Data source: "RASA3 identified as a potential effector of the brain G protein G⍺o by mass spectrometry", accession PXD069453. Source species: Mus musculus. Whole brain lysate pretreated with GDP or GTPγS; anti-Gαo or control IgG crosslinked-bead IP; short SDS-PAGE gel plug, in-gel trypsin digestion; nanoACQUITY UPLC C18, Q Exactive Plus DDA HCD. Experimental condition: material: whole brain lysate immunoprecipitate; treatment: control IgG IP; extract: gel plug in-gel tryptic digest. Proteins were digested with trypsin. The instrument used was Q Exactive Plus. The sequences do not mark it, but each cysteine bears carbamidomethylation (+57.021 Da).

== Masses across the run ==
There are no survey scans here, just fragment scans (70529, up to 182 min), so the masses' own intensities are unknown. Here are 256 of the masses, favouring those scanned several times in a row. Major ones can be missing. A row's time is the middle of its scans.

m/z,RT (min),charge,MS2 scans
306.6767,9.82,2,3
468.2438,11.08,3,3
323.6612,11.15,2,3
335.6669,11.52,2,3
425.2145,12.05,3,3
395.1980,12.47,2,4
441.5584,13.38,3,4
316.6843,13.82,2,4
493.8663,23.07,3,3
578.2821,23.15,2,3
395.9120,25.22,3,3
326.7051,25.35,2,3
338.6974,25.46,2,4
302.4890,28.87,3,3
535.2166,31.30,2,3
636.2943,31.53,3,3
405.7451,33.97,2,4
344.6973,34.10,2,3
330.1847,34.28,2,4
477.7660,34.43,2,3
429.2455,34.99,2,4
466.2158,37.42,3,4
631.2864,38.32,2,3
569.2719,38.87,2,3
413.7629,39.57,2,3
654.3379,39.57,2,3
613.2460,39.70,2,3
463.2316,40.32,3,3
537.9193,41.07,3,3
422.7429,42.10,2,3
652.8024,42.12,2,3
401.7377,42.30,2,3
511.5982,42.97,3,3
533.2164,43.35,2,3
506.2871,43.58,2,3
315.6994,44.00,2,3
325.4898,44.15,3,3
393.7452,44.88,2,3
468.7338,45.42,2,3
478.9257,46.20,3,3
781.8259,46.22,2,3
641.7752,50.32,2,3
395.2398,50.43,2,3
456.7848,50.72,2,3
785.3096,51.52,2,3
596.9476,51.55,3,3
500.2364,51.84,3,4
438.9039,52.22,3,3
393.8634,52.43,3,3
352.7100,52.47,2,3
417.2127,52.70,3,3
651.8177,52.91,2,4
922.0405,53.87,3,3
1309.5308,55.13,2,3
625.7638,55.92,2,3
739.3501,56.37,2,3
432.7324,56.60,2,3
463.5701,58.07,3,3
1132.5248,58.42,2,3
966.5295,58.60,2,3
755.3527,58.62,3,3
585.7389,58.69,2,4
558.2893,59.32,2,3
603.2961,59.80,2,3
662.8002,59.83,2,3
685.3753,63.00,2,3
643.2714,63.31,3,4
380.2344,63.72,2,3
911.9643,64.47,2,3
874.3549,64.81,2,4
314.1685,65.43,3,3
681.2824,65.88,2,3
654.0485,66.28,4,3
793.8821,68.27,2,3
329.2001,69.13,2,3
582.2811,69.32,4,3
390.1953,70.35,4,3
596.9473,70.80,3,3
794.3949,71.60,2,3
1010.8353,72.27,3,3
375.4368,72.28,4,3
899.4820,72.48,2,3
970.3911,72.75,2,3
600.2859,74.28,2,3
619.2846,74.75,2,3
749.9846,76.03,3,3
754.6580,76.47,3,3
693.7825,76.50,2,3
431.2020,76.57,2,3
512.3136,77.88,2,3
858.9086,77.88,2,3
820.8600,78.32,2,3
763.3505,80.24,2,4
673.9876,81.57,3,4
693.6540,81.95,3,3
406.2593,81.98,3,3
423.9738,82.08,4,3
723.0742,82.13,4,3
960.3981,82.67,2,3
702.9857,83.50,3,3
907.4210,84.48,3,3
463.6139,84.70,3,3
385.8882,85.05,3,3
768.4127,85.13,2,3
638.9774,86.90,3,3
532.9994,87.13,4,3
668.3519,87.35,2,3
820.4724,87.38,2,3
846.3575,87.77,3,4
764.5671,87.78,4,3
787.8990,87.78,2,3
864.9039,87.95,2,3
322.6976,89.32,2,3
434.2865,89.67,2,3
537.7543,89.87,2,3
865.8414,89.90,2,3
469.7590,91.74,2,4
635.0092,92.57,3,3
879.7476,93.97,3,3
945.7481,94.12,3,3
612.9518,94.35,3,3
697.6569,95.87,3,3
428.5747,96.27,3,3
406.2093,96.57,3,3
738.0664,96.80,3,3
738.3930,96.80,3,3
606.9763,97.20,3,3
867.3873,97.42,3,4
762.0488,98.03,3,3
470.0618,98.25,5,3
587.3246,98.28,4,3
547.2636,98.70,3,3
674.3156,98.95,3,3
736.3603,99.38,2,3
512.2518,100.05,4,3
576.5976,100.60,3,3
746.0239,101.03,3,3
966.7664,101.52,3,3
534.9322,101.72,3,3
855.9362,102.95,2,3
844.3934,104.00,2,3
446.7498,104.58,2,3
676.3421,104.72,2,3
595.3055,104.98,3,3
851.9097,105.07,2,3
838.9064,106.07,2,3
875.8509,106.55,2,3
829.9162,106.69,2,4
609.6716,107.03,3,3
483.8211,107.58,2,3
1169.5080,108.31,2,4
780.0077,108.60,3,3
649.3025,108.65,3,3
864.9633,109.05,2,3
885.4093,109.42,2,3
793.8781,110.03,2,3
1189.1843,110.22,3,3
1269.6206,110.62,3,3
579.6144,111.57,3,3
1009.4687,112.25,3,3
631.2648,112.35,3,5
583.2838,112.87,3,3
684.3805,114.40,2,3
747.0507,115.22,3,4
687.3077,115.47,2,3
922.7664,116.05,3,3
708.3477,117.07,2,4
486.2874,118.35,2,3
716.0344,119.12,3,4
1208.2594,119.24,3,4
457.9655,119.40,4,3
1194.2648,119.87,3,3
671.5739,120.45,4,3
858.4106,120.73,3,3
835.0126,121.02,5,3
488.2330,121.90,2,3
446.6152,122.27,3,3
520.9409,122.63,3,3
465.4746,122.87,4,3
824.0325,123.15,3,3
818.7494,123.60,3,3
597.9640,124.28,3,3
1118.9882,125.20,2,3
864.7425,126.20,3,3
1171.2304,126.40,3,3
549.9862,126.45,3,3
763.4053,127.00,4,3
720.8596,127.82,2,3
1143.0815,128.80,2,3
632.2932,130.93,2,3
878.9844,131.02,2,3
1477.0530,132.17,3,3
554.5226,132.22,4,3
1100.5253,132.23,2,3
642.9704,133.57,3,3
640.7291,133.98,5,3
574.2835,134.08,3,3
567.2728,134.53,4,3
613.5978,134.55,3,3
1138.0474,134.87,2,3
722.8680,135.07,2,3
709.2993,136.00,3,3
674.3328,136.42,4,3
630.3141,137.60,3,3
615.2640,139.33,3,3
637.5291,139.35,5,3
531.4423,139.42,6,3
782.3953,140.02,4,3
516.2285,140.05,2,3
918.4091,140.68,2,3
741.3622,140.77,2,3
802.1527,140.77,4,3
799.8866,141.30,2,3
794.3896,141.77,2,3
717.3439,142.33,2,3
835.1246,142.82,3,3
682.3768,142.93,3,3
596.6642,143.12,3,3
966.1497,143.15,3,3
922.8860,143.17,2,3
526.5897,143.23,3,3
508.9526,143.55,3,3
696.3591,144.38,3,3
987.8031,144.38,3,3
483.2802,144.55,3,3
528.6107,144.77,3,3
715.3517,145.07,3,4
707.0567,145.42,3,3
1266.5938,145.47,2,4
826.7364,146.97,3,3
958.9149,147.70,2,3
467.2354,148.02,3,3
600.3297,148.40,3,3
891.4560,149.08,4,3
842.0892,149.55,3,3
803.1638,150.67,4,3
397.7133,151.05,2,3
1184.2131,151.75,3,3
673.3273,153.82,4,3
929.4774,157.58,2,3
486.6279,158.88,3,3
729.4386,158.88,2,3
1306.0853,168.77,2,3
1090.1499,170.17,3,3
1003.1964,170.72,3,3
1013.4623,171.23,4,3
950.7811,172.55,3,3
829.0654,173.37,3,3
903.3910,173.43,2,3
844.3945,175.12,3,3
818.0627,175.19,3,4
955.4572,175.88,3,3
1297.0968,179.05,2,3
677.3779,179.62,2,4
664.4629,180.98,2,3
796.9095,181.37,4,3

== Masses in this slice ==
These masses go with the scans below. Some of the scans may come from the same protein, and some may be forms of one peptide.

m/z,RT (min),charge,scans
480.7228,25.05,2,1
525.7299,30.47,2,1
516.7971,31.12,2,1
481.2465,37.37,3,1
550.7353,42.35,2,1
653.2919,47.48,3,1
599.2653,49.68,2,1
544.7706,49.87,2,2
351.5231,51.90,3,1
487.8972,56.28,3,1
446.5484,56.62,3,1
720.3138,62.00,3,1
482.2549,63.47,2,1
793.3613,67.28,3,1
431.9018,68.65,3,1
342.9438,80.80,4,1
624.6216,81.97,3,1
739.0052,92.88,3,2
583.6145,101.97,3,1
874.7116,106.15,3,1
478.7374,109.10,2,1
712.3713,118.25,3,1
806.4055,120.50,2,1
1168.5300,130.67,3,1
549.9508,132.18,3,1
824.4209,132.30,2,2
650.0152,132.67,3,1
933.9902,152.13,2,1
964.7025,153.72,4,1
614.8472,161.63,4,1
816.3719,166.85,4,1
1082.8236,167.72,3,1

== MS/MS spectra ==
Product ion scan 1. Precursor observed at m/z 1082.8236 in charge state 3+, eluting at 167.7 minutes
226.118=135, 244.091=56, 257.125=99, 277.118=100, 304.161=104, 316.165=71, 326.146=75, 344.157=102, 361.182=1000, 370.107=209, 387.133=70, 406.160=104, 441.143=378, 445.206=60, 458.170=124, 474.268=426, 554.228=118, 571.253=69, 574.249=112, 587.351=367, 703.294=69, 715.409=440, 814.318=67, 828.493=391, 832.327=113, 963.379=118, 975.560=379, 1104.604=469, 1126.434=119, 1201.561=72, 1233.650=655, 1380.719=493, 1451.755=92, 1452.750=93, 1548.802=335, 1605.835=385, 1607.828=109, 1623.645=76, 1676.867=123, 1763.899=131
Best hit: AGQSTEEEMYNNESAGPAFEEFLQLLGER
Reliability: high
From: Signal-induced proliferation-associated 1-like protein 1 (Sipa1l1, Q8C0T5)
Peak assignments: [(226.118, "int. AGP"), (244.091, "int. NE"), (257.125, "b3"), (277.118, "int. FE"), (304.161, "y2"), (316.165, "int. PAF"), (326.146, "b4-H2O"), (344.157, "b4"), (361.182, "y3"), (406.160, "int. FEE"), (445.206, "b5"), (474.268, "y4"), (574.249, "b6"), (587.351, "y5"), (703.294, "b7"), (715.409, "y6"), (814.318, "b8-H2O"), (828.493, "y7"), (832.327, "b8"), (963.379, "b9"), (975.560, "y8"), (1104.604, "y9"), (1126.434, "b10"), (1233.650, "y10"), (1380.719, "y11"), (1451.755, "y12"), (1452.750, "y12 M+1"), (1548.802, "y13"), (1605.835, "y14"), (1623.645, "b15-H2O"), (1676.867, "y15"), (1763.899, "y16")]

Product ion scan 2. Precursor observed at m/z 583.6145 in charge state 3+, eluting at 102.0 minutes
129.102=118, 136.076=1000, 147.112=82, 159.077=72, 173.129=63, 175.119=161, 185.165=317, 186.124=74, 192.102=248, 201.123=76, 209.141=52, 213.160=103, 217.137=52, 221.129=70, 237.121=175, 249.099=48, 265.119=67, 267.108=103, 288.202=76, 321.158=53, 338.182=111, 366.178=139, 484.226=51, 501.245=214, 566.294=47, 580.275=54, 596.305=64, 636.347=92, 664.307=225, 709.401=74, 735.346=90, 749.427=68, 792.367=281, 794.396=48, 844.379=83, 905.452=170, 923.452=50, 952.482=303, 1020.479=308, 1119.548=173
Best hit: YTVEHVDLGAYYYR
Reliability: high
From: Signal-induced proliferation-associated 1-like protein 1 (Sipa1l1, Q8C0T5)
Peak assignments: [(136.076, "imm(Y)"), (173.129, "int. TV-CO"), (175.119, "y1"), (201.123, "int. TV"), (237.121, "a2"), (249.099, "int. EH-H2O"), (265.119, "b2"), (267.108, "int. EH"), (321.158, "y2-NH3"), (338.182, "y2"), (366.178, "int. VEH"), (501.245, "y3"), (664.307, "y4"), (735.346, "y5"), (792.367, "y6"), (844.379, "b7"), (905.452, "y7"), (1020.479, "y8"), (1119.548, "y9")]

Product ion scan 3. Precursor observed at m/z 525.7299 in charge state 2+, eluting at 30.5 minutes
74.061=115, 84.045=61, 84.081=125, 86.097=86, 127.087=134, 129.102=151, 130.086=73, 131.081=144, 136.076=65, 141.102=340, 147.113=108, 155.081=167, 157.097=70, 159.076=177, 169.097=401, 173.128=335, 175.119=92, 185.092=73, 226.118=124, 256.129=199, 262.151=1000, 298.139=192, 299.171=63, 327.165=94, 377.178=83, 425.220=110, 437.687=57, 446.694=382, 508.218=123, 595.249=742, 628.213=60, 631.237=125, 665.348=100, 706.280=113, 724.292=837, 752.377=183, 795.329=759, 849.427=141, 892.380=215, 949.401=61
Best hit: TGPAESMDSR
Reliability: high
From: Signal-induced proliferation-associated 1-like protein 1 (Sipa1l1, Q8C0T5)
Peak assignments: [(74.061, "a1"), (84.045, "imm(E-H2O)"), (127.087, "int. GP-CO"), (131.081, "a2"), (141.102, "int. PA-CO"), (155.081, "int. GP"), (159.076, "b2"), (169.097, "int. PA"), (175.119, "y1"), (226.118, "int. GPA"), (256.129, "b3"), (262.151, "y2"), (298.139, "int. PAE"), (299.171, "a4"), (327.165, "b4"), (377.178, "y3"), (437.687, "y8-H2O++"), (446.694, "y8++"), (508.218, "y4"), (595.249, "y5"), (631.237, "int. PAESMD"), (706.280, "y6-H2O"), (724.292, "y6"), (795.329, "y7"), (892.380, "y8"), (949.401, "y9")]

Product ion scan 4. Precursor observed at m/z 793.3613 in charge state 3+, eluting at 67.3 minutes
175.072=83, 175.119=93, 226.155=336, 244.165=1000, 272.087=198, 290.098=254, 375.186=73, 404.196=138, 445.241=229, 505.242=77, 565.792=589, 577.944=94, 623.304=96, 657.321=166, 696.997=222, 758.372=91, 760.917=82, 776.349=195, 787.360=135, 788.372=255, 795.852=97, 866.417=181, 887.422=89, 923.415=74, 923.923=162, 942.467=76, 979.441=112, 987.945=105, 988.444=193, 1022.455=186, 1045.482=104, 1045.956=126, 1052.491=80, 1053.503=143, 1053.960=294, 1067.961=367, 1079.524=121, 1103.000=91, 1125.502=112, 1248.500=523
Best hit: SSDLEDNRSEDSVRPWTCPK
Reliability: high
From: Signal-induced proliferation-associated 1-like protein 1 (Sipa1l1, Q8C0T5)
Peak assignments: [(175.072, "b2"), (226.155, "y2-H2O"), (244.165, "y2"), (272.087, "b3-H2O"), (290.098, "b3"), (404.196, "y3"), (505.242, "y4"), (565.792, "y9++"), (623.304, "y10++"), (696.997, "y17+++"), (787.360, "precursor-H2O+++"), (788.372, "y6"), (795.852, "b14++"), (866.417, "y14++"), (923.923, "y15++"), (979.441, "b17-NH3++"), (987.945, "b17++"), (988.444, "y16++"), (1067.961, "b18++"), (1248.500, "b11")]

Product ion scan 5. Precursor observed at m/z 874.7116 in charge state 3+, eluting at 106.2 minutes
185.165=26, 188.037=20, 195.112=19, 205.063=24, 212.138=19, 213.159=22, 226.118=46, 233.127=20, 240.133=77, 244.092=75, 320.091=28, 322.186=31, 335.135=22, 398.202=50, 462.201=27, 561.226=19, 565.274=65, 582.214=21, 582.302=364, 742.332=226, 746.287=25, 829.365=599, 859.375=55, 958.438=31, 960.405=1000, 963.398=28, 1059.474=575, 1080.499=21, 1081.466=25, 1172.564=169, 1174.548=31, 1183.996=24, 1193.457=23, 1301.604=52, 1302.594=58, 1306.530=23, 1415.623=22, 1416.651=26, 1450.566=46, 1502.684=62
Best hit: GSLGM[+15.9949]DQGDDKSNELVMSCPYFR
Reliability: high
From: Signal-induced proliferation-associated 1-like protein 1 (Sipa1l1, Q8C0T5)
Peak assignments: [(185.165, "int. LV-CO"), (205.063, "int. GM[+15.9949]"), (213.159, "int. LV"), (240.133, "b3-H2O"), (244.092, "int. DQ"), (320.091, "int. GM[+15.9949]D"), (322.186, "y2"), (398.202, "b5-CH4SO"), (462.201, "b5"), (565.274, "y4-NH3"), (582.302, "y4"), (742.332, "y5"), (829.365, "y6"), (960.405, "y7"), (1059.474, "y8"), (1172.564, "y9"), (1301.604, "y10"), (1450.566, "b14"), (1502.684, "y12")]

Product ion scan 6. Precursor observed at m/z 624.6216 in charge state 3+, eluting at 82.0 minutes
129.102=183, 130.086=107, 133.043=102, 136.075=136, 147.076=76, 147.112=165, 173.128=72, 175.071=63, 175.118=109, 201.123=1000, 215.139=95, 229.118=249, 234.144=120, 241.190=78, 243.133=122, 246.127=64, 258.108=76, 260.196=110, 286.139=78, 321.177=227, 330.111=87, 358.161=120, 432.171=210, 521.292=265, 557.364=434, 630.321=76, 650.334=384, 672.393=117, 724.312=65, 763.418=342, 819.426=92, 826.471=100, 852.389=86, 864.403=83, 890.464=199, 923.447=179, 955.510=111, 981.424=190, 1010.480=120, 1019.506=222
Best hit: SSQEIETSSCLESLSSK
Reliability: high
From: Signal-induced proliferation-associated 1-like protein 1 (Sipa1l1, Q8C0T5)
Peak assignments: [(129.102, "y1-H2O"), (130.086, "y1-NH3"), (133.043, "imm(C(cam))"), (147.076, "a2"), (147.112, "y1"), (175.071, "b2"), (234.144, "y2"), (321.177, "y3"), (432.171, "b4"), (521.292, "y5"), (650.334, "y6"), (763.418, "y7"), (923.447, "y8"), (1010.480, "y9")]

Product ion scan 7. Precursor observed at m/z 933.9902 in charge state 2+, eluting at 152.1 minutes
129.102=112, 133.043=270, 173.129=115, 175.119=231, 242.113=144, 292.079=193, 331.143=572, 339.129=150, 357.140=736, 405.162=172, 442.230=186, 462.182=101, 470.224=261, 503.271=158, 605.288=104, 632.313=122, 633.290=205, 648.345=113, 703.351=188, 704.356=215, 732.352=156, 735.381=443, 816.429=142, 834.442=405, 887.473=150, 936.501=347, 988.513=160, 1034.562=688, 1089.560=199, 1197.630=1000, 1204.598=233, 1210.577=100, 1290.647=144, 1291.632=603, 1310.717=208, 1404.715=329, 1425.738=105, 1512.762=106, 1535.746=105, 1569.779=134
Best hit: LSPGSDIYVTVSSMALAR
Reliability: fairly high
From: Signal-induced proliferation-associated 1-like protein 1 (Sipa1l1, Q8C0T5)
Peak assignments: [(173.129, "a2"), (175.119, "y1"), (242.113, "int. SPG"), (357.140, "int. PGSD"), (442.230, "b5"), (470.224, "int. PGSDI"), (633.290, "int. PGSDIY"), (648.345, "y6"), (704.356, "y13-H2O++"), (735.381, "y7"), (816.429, "y8-H2O"), (834.442, "y8"), (1034.562, "y10"), (1197.630, "y11"), (1310.717, "y12"), (1425.738, "y13"), (1512.762, "y14"), (1569.779, "y15")]

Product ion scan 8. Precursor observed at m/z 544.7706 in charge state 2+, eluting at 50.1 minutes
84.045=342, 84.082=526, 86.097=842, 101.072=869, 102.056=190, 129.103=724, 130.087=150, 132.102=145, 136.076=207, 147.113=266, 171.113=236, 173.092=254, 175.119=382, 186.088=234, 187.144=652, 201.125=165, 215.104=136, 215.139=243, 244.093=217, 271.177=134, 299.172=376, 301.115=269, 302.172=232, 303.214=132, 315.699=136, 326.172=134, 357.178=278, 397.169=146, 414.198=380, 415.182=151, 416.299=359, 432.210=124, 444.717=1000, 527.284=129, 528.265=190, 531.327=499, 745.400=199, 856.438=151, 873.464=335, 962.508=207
Best hit: NEIGGEGERK
Reliability: fairly high
From: Signal-induced proliferation-associated 1-like protein 1 (Sipa1l1, Q8C0T5)
Peak assignments: [(84.045, "imm(E-H2O)"), (84.082, "imm(K-NH3)"), (86.097, "imm(L/I)"), (102.056, "imm(E)"), (129.103, "y1-H2O"), (130.087, "y1-NH3"), (147.113, "y1"), (244.093, "b2"), (303.214, "y2"), (357.178, "b3"), (397.169, "b4-NH3"), (414.198, "b4")]

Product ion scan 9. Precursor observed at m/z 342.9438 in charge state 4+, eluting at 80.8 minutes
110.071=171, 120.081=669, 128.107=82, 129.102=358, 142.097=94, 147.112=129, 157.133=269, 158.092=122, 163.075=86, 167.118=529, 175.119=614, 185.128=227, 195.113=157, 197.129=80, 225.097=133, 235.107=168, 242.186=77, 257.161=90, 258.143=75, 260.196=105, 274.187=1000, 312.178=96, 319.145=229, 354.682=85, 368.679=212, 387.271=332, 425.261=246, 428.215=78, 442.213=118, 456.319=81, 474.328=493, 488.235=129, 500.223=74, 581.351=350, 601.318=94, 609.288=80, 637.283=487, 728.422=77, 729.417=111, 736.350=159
Best hit: SHFQHVFVIVR
Reliability: high
From: Signal-induced proliferation-associated 1-like protein 1 (Sipa1l1, Q8C0T5)
Peak assignments: [(110.071, "imm(H)"), (120.081, "imm(F)"), (158.092, "y1-NH3"), (175.119, "y1"), (225.097, "b2"), (257.161, "y2-NH3"), (274.187, "y2"), (319.145, "b5++"), (368.679, "b6++"), (387.271, "y3"), (442.213, "b7++"), (500.223, "b4"), (609.288, "a5"), (637.283, "b5"), (736.350, "b6")]

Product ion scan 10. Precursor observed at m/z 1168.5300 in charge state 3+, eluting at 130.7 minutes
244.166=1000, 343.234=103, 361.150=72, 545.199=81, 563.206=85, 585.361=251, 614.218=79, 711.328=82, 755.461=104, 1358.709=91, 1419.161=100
Best hit: SNSGSFSGCESTSFESALSSHCTNAGVAVLEVPK
Reliability: low
From: Signal-induced proliferation-associated 1-like protein 1 (Sipa1l1, Q8C0T5), if the peptide is right
Peak assignments: [(244.166, "y2"), (343.234, "y3"), (563.206, "b6-NH3"), (585.361, "y5"), (755.461, "y7"), (1419.161, "y27++")]

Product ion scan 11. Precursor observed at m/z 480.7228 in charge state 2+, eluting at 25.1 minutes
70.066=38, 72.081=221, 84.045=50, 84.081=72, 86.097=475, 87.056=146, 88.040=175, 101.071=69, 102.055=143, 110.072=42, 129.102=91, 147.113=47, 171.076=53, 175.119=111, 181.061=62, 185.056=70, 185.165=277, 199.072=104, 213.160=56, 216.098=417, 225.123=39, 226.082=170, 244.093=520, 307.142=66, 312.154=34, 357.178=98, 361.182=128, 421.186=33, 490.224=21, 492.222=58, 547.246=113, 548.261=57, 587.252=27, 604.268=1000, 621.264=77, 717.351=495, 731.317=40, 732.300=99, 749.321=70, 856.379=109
Compared with scan 8, the neutral mass is about 128.10 Da lighter. Shared peaks include scan 8's b2 and b3. Shifted by that mass: scan 8's y2 to 175.119 (y1 here).
Best hit: NEIGGEGER
Reliability: high
From: Signal-induced proliferation-associated 1-like protein 1 (Sipa1l1, Q8C0T5)
Peak assignments: [(84.045, "imm(E-H2O)"), (86.097, "imm(L/I)"), (87.056, "a1"), (102.055, "imm(E)"), (175.119, "y1"), (216.098, "a2"), (226.082, "b2-H2O"), (244.093, "b2"), (357.178, "b3"), (361.182, "y3"), (490.224, "y4"), (547.246, "y5"), (604.268, "y6"), (717.351, "y7")]
Apparently also in the isolation window: VLQEANCK (2+, m/z 481.24): y1 147.113, b2 213.160, y2 307.142, y3 421.186, y4 492.222, y5 621.264, y6 749.321

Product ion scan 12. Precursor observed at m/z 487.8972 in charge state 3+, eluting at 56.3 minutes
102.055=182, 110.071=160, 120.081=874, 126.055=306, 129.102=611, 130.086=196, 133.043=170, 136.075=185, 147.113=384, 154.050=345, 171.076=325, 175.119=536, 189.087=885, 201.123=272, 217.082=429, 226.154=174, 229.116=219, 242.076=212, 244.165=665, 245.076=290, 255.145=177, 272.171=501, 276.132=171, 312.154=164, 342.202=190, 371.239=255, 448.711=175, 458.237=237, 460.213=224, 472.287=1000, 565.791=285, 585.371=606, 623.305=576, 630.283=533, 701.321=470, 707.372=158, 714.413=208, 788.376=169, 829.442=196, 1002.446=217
Against scan 4, this peptide measures about 916.39 Da lighter. Shared peaks include that scan's y2, y6, y9++ and y10++.
Best hit: SEDSVRPWTCPK
Reliability: fairly high
From: Signal-induced proliferation-associated 1-like protein 1 (Sipa1l1, Q8C0T5)
Peak assignments: [(102.055, "imm(E)"), (129.102, "y1-H2O"), (130.086, "y1-NH3"), (133.043, "imm(C(cam))"), (147.113, "y1"), (189.087, "a2"), (217.082, "b2"), (226.154, "y2-H2O"), (244.165, "y2"), (458.237, "int. DSVR"), (565.791, "y9++"), (623.305, "y10++"), (788.376, "y6")]

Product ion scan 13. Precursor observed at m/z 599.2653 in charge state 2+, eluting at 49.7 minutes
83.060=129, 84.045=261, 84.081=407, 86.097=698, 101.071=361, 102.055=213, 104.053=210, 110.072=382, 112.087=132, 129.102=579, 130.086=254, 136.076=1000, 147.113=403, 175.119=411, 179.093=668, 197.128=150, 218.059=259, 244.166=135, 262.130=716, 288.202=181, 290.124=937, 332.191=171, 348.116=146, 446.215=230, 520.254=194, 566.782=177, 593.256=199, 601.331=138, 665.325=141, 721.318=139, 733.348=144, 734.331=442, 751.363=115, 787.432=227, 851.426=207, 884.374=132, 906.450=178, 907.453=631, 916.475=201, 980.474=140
Best hit: GCESVEM[+15.9949]TLR
Reliability: high
From: Signal-induced proliferation-associated 1-like protein 1 (Sipa1l1, Q8C0T5)
Peak assignments: [(84.045, "imm(E-H2O)"), (86.097, "imm(L/I)"), (102.055, "imm(E)"), (104.053, "imm(M)"), (112.087, "imm(R-NH3)"), (175.119, "y1"), (218.059, "b2"), (288.202, "y2"), (601.331, "y5-CH4SO"), (665.325, "y5"), (787.432, "y7-CH4SO"), (851.426, "y7"), (916.475, "y8-CH4SO"), (980.474, "y8")]

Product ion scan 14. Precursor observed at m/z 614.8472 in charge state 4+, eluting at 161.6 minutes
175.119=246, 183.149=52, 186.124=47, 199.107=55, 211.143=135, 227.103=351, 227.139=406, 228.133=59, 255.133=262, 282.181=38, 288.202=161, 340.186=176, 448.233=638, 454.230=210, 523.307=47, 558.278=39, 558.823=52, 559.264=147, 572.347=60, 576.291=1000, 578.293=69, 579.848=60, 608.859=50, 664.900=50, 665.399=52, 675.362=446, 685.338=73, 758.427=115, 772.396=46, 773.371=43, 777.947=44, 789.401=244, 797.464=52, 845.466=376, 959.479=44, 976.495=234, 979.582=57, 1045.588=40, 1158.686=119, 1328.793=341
Best hit: GLPLKEVLEHVIPELNVQCLR
Reliability: high
From: Signal-induced proliferation-associated 1-like protein 1 (Sipa1l1, Q8C0T5)
Peak assignments: [(175.119, "y1"), (183.149, "int. LP-CO"), (199.107, "int. PE-CO"), (211.143, "int. LP"), (227.103, "int. PE"), (228.133, "int. LN"), (288.202, "y2"), (340.186, "int. IPE"), (448.233, "y3"), (454.230, "int. PELN"), (558.278, "y4-H2O"), (558.823, "b10++"), (559.264, "y4-NH3"), (576.291, "y4"), (664.900, "b12++"), (665.399, "b12++ M+1"), (675.362, "y5"), (777.947, "b14++"), (789.401, "y6"), (979.582, "b9"), (1328.793, "b12")]

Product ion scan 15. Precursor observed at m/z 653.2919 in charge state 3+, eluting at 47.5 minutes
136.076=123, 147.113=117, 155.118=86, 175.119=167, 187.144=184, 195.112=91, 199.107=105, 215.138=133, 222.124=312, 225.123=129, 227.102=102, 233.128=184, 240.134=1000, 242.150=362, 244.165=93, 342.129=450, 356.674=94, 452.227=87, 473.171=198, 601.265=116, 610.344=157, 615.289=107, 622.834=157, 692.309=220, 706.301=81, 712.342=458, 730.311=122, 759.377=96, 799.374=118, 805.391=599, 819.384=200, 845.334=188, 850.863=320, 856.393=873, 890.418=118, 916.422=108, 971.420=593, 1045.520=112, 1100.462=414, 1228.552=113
Best hit: EKPEDMKEN[+0.9840]GSPYNYR
Reliability: high
From: Signal-induced proliferation-associated 1-like protein 1 (Sipa1l1, Q8C0T5)
Peak assignments: [(136.076, "imm(Y)"), (175.119, "y1"), (199.107, "int. PE-CO"), (227.102, "int. PE"), (240.134, "b2-H2O"), (342.129, "int. PED"), (356.674, "y5++"), (452.227, "y3"), (473.171, "int. PEDM"), (601.265, "int. PEDMK"), (615.289, "y4"), (712.342, "y5"), (730.311, "b6"), (799.374, "y6"), (850.863, "y14++"), (856.393, "y7"), (971.420, "y8"), (1100.462, "y9"), (1228.552, "y10")]

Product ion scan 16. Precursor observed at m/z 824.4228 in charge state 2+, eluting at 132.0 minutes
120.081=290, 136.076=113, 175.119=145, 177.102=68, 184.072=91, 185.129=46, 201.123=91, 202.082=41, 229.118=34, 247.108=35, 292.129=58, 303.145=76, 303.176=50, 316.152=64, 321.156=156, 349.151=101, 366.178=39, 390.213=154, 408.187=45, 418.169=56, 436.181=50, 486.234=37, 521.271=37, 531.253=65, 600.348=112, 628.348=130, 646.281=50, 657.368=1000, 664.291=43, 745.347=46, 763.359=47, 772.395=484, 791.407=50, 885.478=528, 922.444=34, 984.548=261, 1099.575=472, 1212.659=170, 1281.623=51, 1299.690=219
Best hit: GSGFSLDVIDGPISQR
Reliability: high
From: Signal-induced proliferation-associated 1-like protein 1 (Sipa1l1, Q8C0T5)
Peak assignments: [(120.081, "imm(F)"), (175.119, "y1"), (184.072, "b3-H2O"), (201.123, "int. SL"), (202.082, "b3"), (229.118, "int. LD"), (292.129, "int. SGF"), (303.176, "y2"), (316.152, "int. SLD"), (321.156, "a4"), (349.151, "b4"), (390.213, "y3"), (408.187, "a5"), (418.169, "b5-H2O"), (436.181, "b5"), (531.253, "b6-H2O"), (600.348, "y5"), (646.281, "b7-H2O"), (657.368, "y6"), (664.291, "b7"), (745.347, "b8-H2O"), (763.359, "b8"), (772.395, "y7"), (885.478, "y8"), (984.548, "y9"), (1099.575, "y10"), (1212.659, "y11"), (1299.690, "y12")]

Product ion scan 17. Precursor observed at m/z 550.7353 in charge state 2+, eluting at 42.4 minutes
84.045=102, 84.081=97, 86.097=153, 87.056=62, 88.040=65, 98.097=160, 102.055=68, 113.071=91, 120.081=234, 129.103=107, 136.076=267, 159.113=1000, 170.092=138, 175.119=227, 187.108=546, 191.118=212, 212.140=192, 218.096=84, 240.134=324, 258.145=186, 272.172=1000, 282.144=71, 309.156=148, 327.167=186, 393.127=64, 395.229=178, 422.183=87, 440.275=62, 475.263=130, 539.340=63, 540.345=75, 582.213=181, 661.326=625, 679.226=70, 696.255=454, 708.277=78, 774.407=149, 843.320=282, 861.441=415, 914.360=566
Best hit: SVAFNCSCR
Reliability: high
From: Signal-induced proliferation-associated 1-like protein 1 (Sipa1l1, Q8C0T5)
Peak assignments: [(87.056, "imm(N)"), (120.081, "imm(F)"), (159.113, "a2"), (175.119, "y1"), (187.108, "b2"), (240.134, "b3-H2O"), (258.145, "b3"), (422.183, "y3"), (582.213, "y4"), (679.226, "y5-NH3"), (696.255, "y5"), (843.320, "y6"), (914.360, "y7")]

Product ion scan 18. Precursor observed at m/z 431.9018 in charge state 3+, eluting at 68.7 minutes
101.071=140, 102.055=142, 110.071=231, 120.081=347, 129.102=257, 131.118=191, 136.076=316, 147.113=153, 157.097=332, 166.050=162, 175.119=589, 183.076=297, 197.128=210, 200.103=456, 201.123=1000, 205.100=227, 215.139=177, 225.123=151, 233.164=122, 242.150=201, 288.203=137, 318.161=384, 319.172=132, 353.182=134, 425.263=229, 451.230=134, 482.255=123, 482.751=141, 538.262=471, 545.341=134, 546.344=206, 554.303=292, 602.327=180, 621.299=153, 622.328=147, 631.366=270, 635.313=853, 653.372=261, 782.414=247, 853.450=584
Best hit: AQLQAEVEHLR
Reliability: high
From: Signal-induced proliferation-associated 1-like protein 1 (Sipa1l1, Q8C0T5)
Peak assignments: [(101.071, "imm(Q)"), (102.055, "imm(E)"), (110.071, "imm(H)"), (175.119, "y1"), (183.076, "b2-NH3"), (200.103, "b2"), (288.203, "y2"), (425.263, "y3"), (482.255, "y8-H2O++"), (554.303, "y4"), (653.372, "y5"), (782.414, "y6"), (853.450, "y7")]

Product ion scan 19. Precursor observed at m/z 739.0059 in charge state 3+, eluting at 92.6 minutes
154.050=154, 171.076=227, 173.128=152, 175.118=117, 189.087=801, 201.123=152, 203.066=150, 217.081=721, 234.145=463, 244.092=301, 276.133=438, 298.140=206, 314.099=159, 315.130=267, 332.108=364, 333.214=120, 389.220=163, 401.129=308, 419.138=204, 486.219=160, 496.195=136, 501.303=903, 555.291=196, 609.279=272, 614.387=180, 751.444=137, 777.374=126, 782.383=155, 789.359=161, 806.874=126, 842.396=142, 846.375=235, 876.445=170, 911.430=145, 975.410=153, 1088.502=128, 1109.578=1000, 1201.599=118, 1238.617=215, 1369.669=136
Best hit: SEDSLADQMEPTCHLPAVSK
Reliability: high
From: Signal-induced proliferation-associated 1-like protein 1 (Sipa1l1, Q8C0T5)
Peak assignments: [(173.128, "int. SL-CO"), (189.087, "a2"), (201.123, "int. SL"), (203.066, "int. DS"), (217.081, "b2"), (234.145, "y2"), (244.092, "int. DQ"), (314.099, "b3-H2O"), (315.130, "int. ADQ"), (332.108, "b3"), (333.214, "y3"), (401.129, "b4-H2O"), (419.138, "b4"), (496.195, "int. PTCH"), (501.303, "y5"), (555.291, "y10++"), (609.279, "int. PTCHL"), (614.387, "y6"), (751.444, "y7"), (806.874, "y14++"), (842.396, "y15++"), (1109.578, "y10"), (1238.617, "y11"), (1369.669, "y12")]

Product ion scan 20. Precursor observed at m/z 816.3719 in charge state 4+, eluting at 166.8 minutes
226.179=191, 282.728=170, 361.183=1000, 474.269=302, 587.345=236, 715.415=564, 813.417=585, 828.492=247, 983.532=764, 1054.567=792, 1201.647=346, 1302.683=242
Against scan 1, the neutral mass is about 16.01 Da heavier. Shared peaks include that scan's y3, y4, y5, y6 and y7.
Best hit: AGQSTEEEM[+15.9949]YNNESAGPAFEEFLQLLGER
Reliability: low
From: Signal-induced proliferation-associated 1-like protein 1 (Sipa1l1, Q8C0T5), if the peptide is right
Peak assignments: [(361.183, "y3"), (474.269, "y4"), (587.345, "y5"), (715.415, "y6"), (828.492, "y7")]

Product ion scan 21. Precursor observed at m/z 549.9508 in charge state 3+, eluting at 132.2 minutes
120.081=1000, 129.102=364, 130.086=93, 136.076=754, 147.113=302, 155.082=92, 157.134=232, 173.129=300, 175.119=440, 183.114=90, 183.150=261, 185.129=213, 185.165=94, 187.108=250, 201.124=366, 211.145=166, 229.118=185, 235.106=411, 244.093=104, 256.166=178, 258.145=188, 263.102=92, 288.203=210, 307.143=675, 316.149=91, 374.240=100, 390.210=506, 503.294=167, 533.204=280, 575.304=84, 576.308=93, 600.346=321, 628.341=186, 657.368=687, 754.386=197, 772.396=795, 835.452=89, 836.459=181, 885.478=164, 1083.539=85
Same neutral mass as scan 16, in a different charge state and at about the same time. Recurring here: scan 16's y1, y3, y5, y6, y7 and y8.
Best hit: GSGFSLDVIDGPISQR
Reliability: fairly high
From: Signal-induced proliferation-associated 1-like protein 1 (Sipa1l1, Q8C0T5)
Peak assignments: [(120.081, "imm(F)"), (175.119, "y1"), (316.149, "int. SLD"), (390.210, "y3"), (503.294, "y4"), (600.346, "y5"), (657.368, "y6"), (754.386, "y7-H2O"), (772.396, "y7"), (885.478, "y8")]

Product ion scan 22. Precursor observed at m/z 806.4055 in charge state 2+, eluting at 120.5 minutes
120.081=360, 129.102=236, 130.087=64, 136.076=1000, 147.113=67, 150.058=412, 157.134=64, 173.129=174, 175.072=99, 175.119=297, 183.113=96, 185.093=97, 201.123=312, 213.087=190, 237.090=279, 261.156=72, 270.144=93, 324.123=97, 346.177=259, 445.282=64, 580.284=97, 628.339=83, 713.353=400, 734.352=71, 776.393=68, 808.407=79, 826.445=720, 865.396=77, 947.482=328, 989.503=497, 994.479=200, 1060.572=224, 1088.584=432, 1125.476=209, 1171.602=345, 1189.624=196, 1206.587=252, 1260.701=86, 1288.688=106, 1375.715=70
Best hit: RLSPGSDIYVTVSSM
Reliability: high
From: Signal-induced proliferation-associated 1-like protein 1 (Sipa1l1, Q8C0T5)
Peak assignments: [(136.076, "imm(Y)"), (150.058, "y1"), (173.129, "int. LS-CO"), (175.072, "int. SS"), (183.113, "int. LS-H2O"), (185.093, "int. SP"), (201.123, "int. LS"), (237.090, "y2"), (324.123, "y3"), (713.353, "b7"), (826.445, "b8"), (989.503, "b9"), (1060.572, "a10"), (1088.584, "b10"), (1171.602, "b11-H2O"), (1189.624, "b11"), (1260.701, "a12"), (1288.688, "b12"), (1375.715, "b13")]

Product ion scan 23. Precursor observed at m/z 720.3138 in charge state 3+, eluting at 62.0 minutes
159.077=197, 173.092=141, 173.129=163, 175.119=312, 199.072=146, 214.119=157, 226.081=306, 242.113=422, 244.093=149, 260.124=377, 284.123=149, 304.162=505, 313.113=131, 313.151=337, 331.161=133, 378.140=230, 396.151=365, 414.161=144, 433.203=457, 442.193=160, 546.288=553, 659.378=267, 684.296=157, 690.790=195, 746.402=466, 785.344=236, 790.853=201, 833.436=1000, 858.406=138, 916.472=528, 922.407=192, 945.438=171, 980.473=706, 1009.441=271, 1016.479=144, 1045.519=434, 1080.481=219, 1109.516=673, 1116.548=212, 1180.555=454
Best hit: ENSTFSINDAASHTSTM[+15.9949]SSR
Reliability: fairly high
From: Signal-induced proliferation-associated 1-like protein 1 (Sipa1l1, Q8C0T5)
Peak assignments: [(175.119, "y1"), (226.081, "b2-H2O"), (244.093, "b2"), (313.113, "b3-H2O"), (414.161, "b4-H2O"), (684.296, "y6"), (690.790, "y13++"), (785.344, "y7"), (790.853, "y15++"), (858.406, "y8-CH4SO"), (922.407, "y8"), (945.438, "y9-CH4SO"), (1009.441, "y9"), (1016.479, "y10-CH4SO"), (1080.481, "y10")]
Apparently also in the isolation window: TGTAEM[+15.9949]SSILEER (2+, m/z 720.34): b2 159.077, b3 260.124, y2 304.162, b4 331.161, y3 433.203, y4 546.288, y6 746.402, y7 833.436, y8 980.473, y9 1109.516, y10 1180.555

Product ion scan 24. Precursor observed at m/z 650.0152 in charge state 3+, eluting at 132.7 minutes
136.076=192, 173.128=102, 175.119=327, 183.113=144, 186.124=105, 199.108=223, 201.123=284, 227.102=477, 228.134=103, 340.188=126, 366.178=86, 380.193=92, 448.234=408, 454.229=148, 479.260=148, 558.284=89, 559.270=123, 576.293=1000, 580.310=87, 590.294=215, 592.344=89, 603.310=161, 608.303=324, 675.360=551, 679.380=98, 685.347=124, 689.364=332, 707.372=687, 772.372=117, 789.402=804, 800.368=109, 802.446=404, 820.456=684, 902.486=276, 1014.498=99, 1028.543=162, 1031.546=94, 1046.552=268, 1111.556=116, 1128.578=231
Relative to scan 14, this peptide measures about 508.34 Da lighter. The peaks in common include that scan's y1, y3, y4, y5 and y6. Shifted by that mass: scan 14's b12 to 820.456 (b7 here).
Best hit: EVLEHVIPELNVQCLR
Reliability: high
From: Signal-induced proliferation-associated 1-like protein 1 (Sipa1l1, Q8C0T5)
Peak assignments: [(175.119, "y1"), (199.108, "int. PE-CO"), (201.123, "a2"), (227.102, "int. PE"), (228.134, "int. LN"), (340.188, "int. IPE"), (366.178, "int. EHV"), (380.193, "int. LEH"), (448.234, "y3"), (454.229, "int. PELN"), (479.260, "int. VLEH"), (558.284, "y4-H2O"), (559.270, "y4-NH3"), (576.293, "y4"), (580.310, "a5"), (590.294, "b5-H2O"), (608.303, "b5"), (675.360, "y5"), (679.380, "a6"), (689.364, "b6-H2O"), (707.372, "b6"), (772.372, "y6-NH3"), (789.402, "y6"), (802.446, "b7-H2O"), (820.456, "b7"), (902.486, "y7"), (1014.498, "y8-NH3"), (1028.543, "b9-H2O"), (1046.552, "b9"), (1111.556, "y9-NH3"), (1128.578, "y9")]

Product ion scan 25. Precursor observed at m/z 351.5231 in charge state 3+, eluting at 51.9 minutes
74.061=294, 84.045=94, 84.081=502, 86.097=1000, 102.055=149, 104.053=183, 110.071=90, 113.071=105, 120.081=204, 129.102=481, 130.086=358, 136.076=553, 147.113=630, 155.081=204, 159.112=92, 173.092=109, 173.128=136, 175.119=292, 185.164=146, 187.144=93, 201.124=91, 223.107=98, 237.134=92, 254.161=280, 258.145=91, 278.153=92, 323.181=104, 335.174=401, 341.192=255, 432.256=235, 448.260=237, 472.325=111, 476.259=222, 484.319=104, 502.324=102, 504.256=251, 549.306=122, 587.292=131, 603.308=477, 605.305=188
Best hit: RPSYTLGMK
Reliability: high
From: Signal-induced proliferation-associated 1-like protein 1 (Sipa1l1, Q8C0T5)
Peak assignments: [(74.061, "y1++"), (84.081, "imm(K-NH3)"), (86.097, "imm(L/I)"), (104.053, "imm(M)"), (129.102, "y1-H2O"), (130.086, "y1-NH3"), (136.076, "imm(Y)"), (147.113, "y1"), (237.134, "b2-NH3"), (254.161, "b2"), (278.153, "y2"), (323.181, "b3-H2O"), (335.174, "y3"), (341.192, "b3"), (448.260, "y4"), (476.259, "a4"), (504.256, "b4"), (549.306, "y5"), (587.292, "b5-H2O"), (605.305, "b5")]

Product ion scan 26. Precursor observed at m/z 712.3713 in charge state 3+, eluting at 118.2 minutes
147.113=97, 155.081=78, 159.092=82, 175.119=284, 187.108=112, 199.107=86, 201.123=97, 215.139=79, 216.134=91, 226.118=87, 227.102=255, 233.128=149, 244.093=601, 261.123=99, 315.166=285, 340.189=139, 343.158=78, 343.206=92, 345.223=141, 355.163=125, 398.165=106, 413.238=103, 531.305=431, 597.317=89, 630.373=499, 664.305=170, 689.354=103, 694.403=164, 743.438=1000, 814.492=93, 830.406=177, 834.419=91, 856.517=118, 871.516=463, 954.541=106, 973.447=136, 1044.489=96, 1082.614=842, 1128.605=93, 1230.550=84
Best hit: SKPYPGAELSSM[+15.9949]GAIVWAVR
Reliability: fairly high
From: Signal-induced proliferation-associated 1-like protein 1 (Sipa1l1, Q8C0T5)
Peak assignments: [(159.092, "imm(W)"), (175.119, "y1"), (199.107, "b2-NH3"), (216.134, "b2"), (226.118, "int. PGA"), (345.223, "y3"), (355.163, "int. PGAE"), (531.305, "y4"), (630.373, "y5"), (814.492, "y7"), (830.406, "b8"), (871.516, "y8")]

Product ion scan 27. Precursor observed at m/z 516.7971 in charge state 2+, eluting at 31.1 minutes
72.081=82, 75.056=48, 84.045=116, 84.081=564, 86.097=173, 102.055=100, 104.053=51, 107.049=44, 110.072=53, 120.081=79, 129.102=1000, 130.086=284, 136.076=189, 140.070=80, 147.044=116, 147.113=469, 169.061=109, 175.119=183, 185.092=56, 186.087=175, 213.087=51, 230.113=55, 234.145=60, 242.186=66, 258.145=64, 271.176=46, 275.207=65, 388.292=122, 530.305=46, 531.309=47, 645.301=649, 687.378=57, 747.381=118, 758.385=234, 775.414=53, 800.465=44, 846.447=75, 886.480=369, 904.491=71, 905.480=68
Best hit: MLREDLKK
Reliability: fairly high
From: Signal-induced proliferation-associated 1-like protein 1 (Sipa1l1, Q8C0T5)
Peak assignments: [(84.045, "imm(E-H2O)"), (84.081, "imm(K-NH3)"), (86.097, "imm(L/I)"), (102.055, "imm(E)"), (104.053, "imm(M)"), (129.102, "y1-H2O"), (130.086, "y1-NH3"), (147.113, "y1"), (275.207, "y2"), (388.292, "y3"), (645.301, "b5"), (758.385, "b6"), (886.480, "b7")]

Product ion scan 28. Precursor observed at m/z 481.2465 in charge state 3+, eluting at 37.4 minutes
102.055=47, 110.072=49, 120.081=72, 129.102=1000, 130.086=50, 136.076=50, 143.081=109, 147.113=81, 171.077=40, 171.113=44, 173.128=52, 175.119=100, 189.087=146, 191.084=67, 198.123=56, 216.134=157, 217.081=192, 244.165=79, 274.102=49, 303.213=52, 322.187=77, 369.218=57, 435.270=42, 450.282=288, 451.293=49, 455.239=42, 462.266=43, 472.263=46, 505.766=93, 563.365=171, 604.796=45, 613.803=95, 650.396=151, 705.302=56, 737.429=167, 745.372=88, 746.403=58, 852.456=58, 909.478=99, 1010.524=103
Best hit: SKSETGDSSIFRK
Reliability: high
From: Signal-induced proliferation-associated 1-like protein 1 (Sipa1l1, Q8C0T5)
Peak assignments: [(102.055, "imm(E)"), (120.081, "imm(F)"), (129.102, "y1-H2O"), (130.086, "y1-NH3"), (143.081, "b3-H2O++"), (147.113, "y1"), (189.087, "int. SE-CO"), (198.123, "b2-H2O"), (216.134, "b2"), (217.081, "int. SE"), (274.102, "int. TGD"), (303.213, "y2"), (369.218, "y6++"), (450.282, "y3"), (455.239, "y8++"), (505.766, "y9++"), (563.365, "y4"), (604.796, "y11-H2O++"), (613.803, "y11++"), (650.396, "y5"), (705.302, "b7"), (737.429, "y6"), (852.456, "y7"), (909.478, "y8"), (1010.524, "y9")]

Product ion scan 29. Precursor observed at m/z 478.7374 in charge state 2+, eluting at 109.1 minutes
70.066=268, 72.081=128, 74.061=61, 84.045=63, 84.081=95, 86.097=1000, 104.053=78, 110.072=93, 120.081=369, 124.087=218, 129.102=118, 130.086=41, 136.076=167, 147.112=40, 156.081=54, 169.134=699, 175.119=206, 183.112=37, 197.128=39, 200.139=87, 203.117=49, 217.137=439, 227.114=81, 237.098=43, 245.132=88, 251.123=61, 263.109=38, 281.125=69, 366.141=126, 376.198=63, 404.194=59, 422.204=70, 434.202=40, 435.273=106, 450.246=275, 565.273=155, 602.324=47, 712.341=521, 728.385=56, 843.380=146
Best hit: LMFDFQR
Reliability: high
From: Prickle-like protein 2 (Prickle2, Q80Y24)
Peak assignments: [(84.045, "imm(Q-NH3)"), (86.097, "imm(L/I)"), (104.053, "imm(M)"), (120.081, "imm(F)"), (175.119, "y1"), (217.137, "a2"), (245.132, "b2"), (450.246, "y3"), (565.273, "y4"), (712.341, "y5"), (843.380, "y6")]

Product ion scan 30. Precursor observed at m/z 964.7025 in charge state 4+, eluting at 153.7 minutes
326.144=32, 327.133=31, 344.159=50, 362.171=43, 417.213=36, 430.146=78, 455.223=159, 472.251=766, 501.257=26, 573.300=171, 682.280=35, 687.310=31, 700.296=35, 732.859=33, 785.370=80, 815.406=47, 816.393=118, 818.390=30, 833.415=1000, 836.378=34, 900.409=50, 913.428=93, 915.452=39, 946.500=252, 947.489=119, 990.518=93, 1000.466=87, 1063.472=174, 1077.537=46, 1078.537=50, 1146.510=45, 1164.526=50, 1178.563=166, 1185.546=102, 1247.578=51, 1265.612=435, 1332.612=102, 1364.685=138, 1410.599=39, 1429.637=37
Best hit: TDSTGTHSLYTTYKDYEIMFHVSTMLPYTPNNK
Reliability: fairly high
From: Signal-induced proliferation-associated 1-like protein 1 (Sipa1l1, Q8C0T5)
Peak assignments: [(326.144, "int. THS"), (344.159, "int. PYT-H2O"), (362.171, "int. PYT"), (417.213, "y7++"), (455.223, "y4-NH3"), (472.251, "y4"), (501.257, "y13+++"), (573.300, "y5"), (682.280, "b7-H2O"), (687.310, "int. PYTPNN"), (700.296, "b7"), (815.406, "y7-H2O"), (816.393, "y7-NH3"), (833.415, "y7"), (836.378, "b15++"), (900.409, "b9"), (946.500, "y8"), (1063.472, "b10"), (1077.537, "y9"), (1078.537, "y9 M+1"), (1146.510, "b11-H2O"), (1164.526, "b11"), (1265.612, "y11"), (1364.685, "y12"), (1410.599, "b13-H2O")]

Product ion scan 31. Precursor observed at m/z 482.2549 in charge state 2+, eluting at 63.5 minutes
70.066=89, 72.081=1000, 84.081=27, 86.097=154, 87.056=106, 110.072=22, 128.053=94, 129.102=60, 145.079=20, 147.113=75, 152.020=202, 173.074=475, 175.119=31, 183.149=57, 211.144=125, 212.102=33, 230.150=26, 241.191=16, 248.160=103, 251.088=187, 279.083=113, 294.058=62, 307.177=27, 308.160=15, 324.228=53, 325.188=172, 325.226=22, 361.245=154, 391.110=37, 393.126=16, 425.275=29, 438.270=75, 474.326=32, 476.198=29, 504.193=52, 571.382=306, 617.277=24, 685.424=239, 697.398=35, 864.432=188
Best hit: no confident match

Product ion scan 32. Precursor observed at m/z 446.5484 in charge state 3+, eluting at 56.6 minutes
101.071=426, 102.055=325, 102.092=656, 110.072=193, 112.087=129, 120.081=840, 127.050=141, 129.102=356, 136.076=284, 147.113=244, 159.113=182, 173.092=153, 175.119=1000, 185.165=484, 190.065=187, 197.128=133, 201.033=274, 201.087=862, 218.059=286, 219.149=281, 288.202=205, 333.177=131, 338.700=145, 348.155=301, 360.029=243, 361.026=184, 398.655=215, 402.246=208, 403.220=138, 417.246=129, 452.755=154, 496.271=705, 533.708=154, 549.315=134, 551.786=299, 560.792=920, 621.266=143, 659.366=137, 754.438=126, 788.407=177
Best hit: GCESVEMTLRR
Reliability: high
From: Signal-induced proliferation-associated 1-like protein 1 (Sipa1l1, Q8C0T5)
Peak assignments: [(102.055, "imm(E)"), (112.087, "imm(R-NH3)"), (175.119, "y1"), (190.065, "a2"), (218.059, "b2"), (338.700, "y5++"), (403.220, "y6++"), (452.755, "y7++"), (496.271, "y8++"), (551.786, "y9-H2O++"), (560.792, "y9++"), (659.366, "y5-NH3"), (788.407, "y6-NH3")]

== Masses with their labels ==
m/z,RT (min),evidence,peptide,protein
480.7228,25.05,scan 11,NEIGGEGER,Sipa1l1
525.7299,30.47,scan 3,TGPAESMDSR,Sipa1l1
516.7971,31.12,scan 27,MLREDLKK,Sipa1l1
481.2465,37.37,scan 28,SKSETGDSSIFRK,Sipa1l1
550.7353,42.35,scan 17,SVAFNCSCR,Sipa1l1
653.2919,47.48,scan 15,EKPEDMKEN[+0.9840]GSPYNYR,Sipa1l1
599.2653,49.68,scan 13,GCESVEM[+15.9949]TLR,Sipa1l1
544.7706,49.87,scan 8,NEIGGEGERK,Sipa1l1
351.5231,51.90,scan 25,RPSYTLGMK,Sipa1l1
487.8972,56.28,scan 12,SEDSVRPWTCPK,Sipa1l1
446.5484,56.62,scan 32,GCESVEMTLRR,Sipa1l1
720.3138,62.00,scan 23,ENSTFSINDAASHTSTM[+15.9949]SSR,Sipa1l1
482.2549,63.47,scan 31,not assigned,-
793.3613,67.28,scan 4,SSDLEDNRSEDSVRPWTCPK,Sipa1l1
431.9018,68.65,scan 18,AQLQAEVEHLR,Sipa1l1
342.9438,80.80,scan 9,SHFQHVFVIVR,Sipa1l1
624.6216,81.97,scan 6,SSQEIETSSCLESLSSK,Sipa1l1
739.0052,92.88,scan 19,SEDSLADQMEPTCHLPAVSK,Sipa1l1
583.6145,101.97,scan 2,YTVEHVDLGAYYYR,Sipa1l1
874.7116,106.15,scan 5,GSLGM[+15.9949]DQGDDKSNELVMSCPYFR,Sipa1l1
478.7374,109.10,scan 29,LMFDFQR,Prickle2
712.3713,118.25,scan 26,SKPYPGAELSSM[+15.9949]GAIVWAVR,Sipa1l1
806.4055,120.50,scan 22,RLSPGSDIYVTVSSM,Sipa1l1
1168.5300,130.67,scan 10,SNSGSFSGCESTSFESALSSHCTNAGVAVLEVPK (uncertain),"Sipa1l1, if the peptide is right"
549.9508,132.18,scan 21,GSGFSLDVIDGPISQR,Sipa1l1
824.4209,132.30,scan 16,GSGFSLDVIDGPISQR,Sipa1l1
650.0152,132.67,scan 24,EVLEHVIPELNVQCLR,Sipa1l1
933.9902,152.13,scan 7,LSPGSDIYVTVSSMALAR,Sipa1l1
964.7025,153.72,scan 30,TDSTGTHSLYTTYKDYEIMFHVSTMLPYTPNNK,Sipa1l1
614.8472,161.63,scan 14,GLPLKEVLEHVIPELNVQCLR,Sipa1l1
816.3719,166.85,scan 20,AGQSTEEEM[+15.9949]YNNESAGPAFEEFLQLLGER (uncertain),"Sipa1l1, if the peptide is right"
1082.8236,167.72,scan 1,AGQSTEEEMYNNESAGPAFEEFLQLLGER,Sipa1l1

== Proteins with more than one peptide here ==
- Scans 1, 2, 3, 4, 5, 6, 7, 8, 9, 11, 12, 13, 14, 15, 16, 17, 18, 19, 21, 22, 23, 24, 25, 26, 27, 28, 30 and 32: 27 peptides of Signal-induced proliferation-associated 1-like protein 1 (Sipa1l1, Q8C0T5). These scans cover residues 96-112, 143-152, 254-269, 286-298, 310-329, 396-428, 480-493, 521-536, 567-587, 620-648, 665-697, 730-740, 845-864, 894-902, 948-958, 1125-1143, 1207-1226, 1389-1408, 1609-1617, 1728-1735 and 1741-1751 of its 1782 residues. Scans 10 and 20 may belong here too.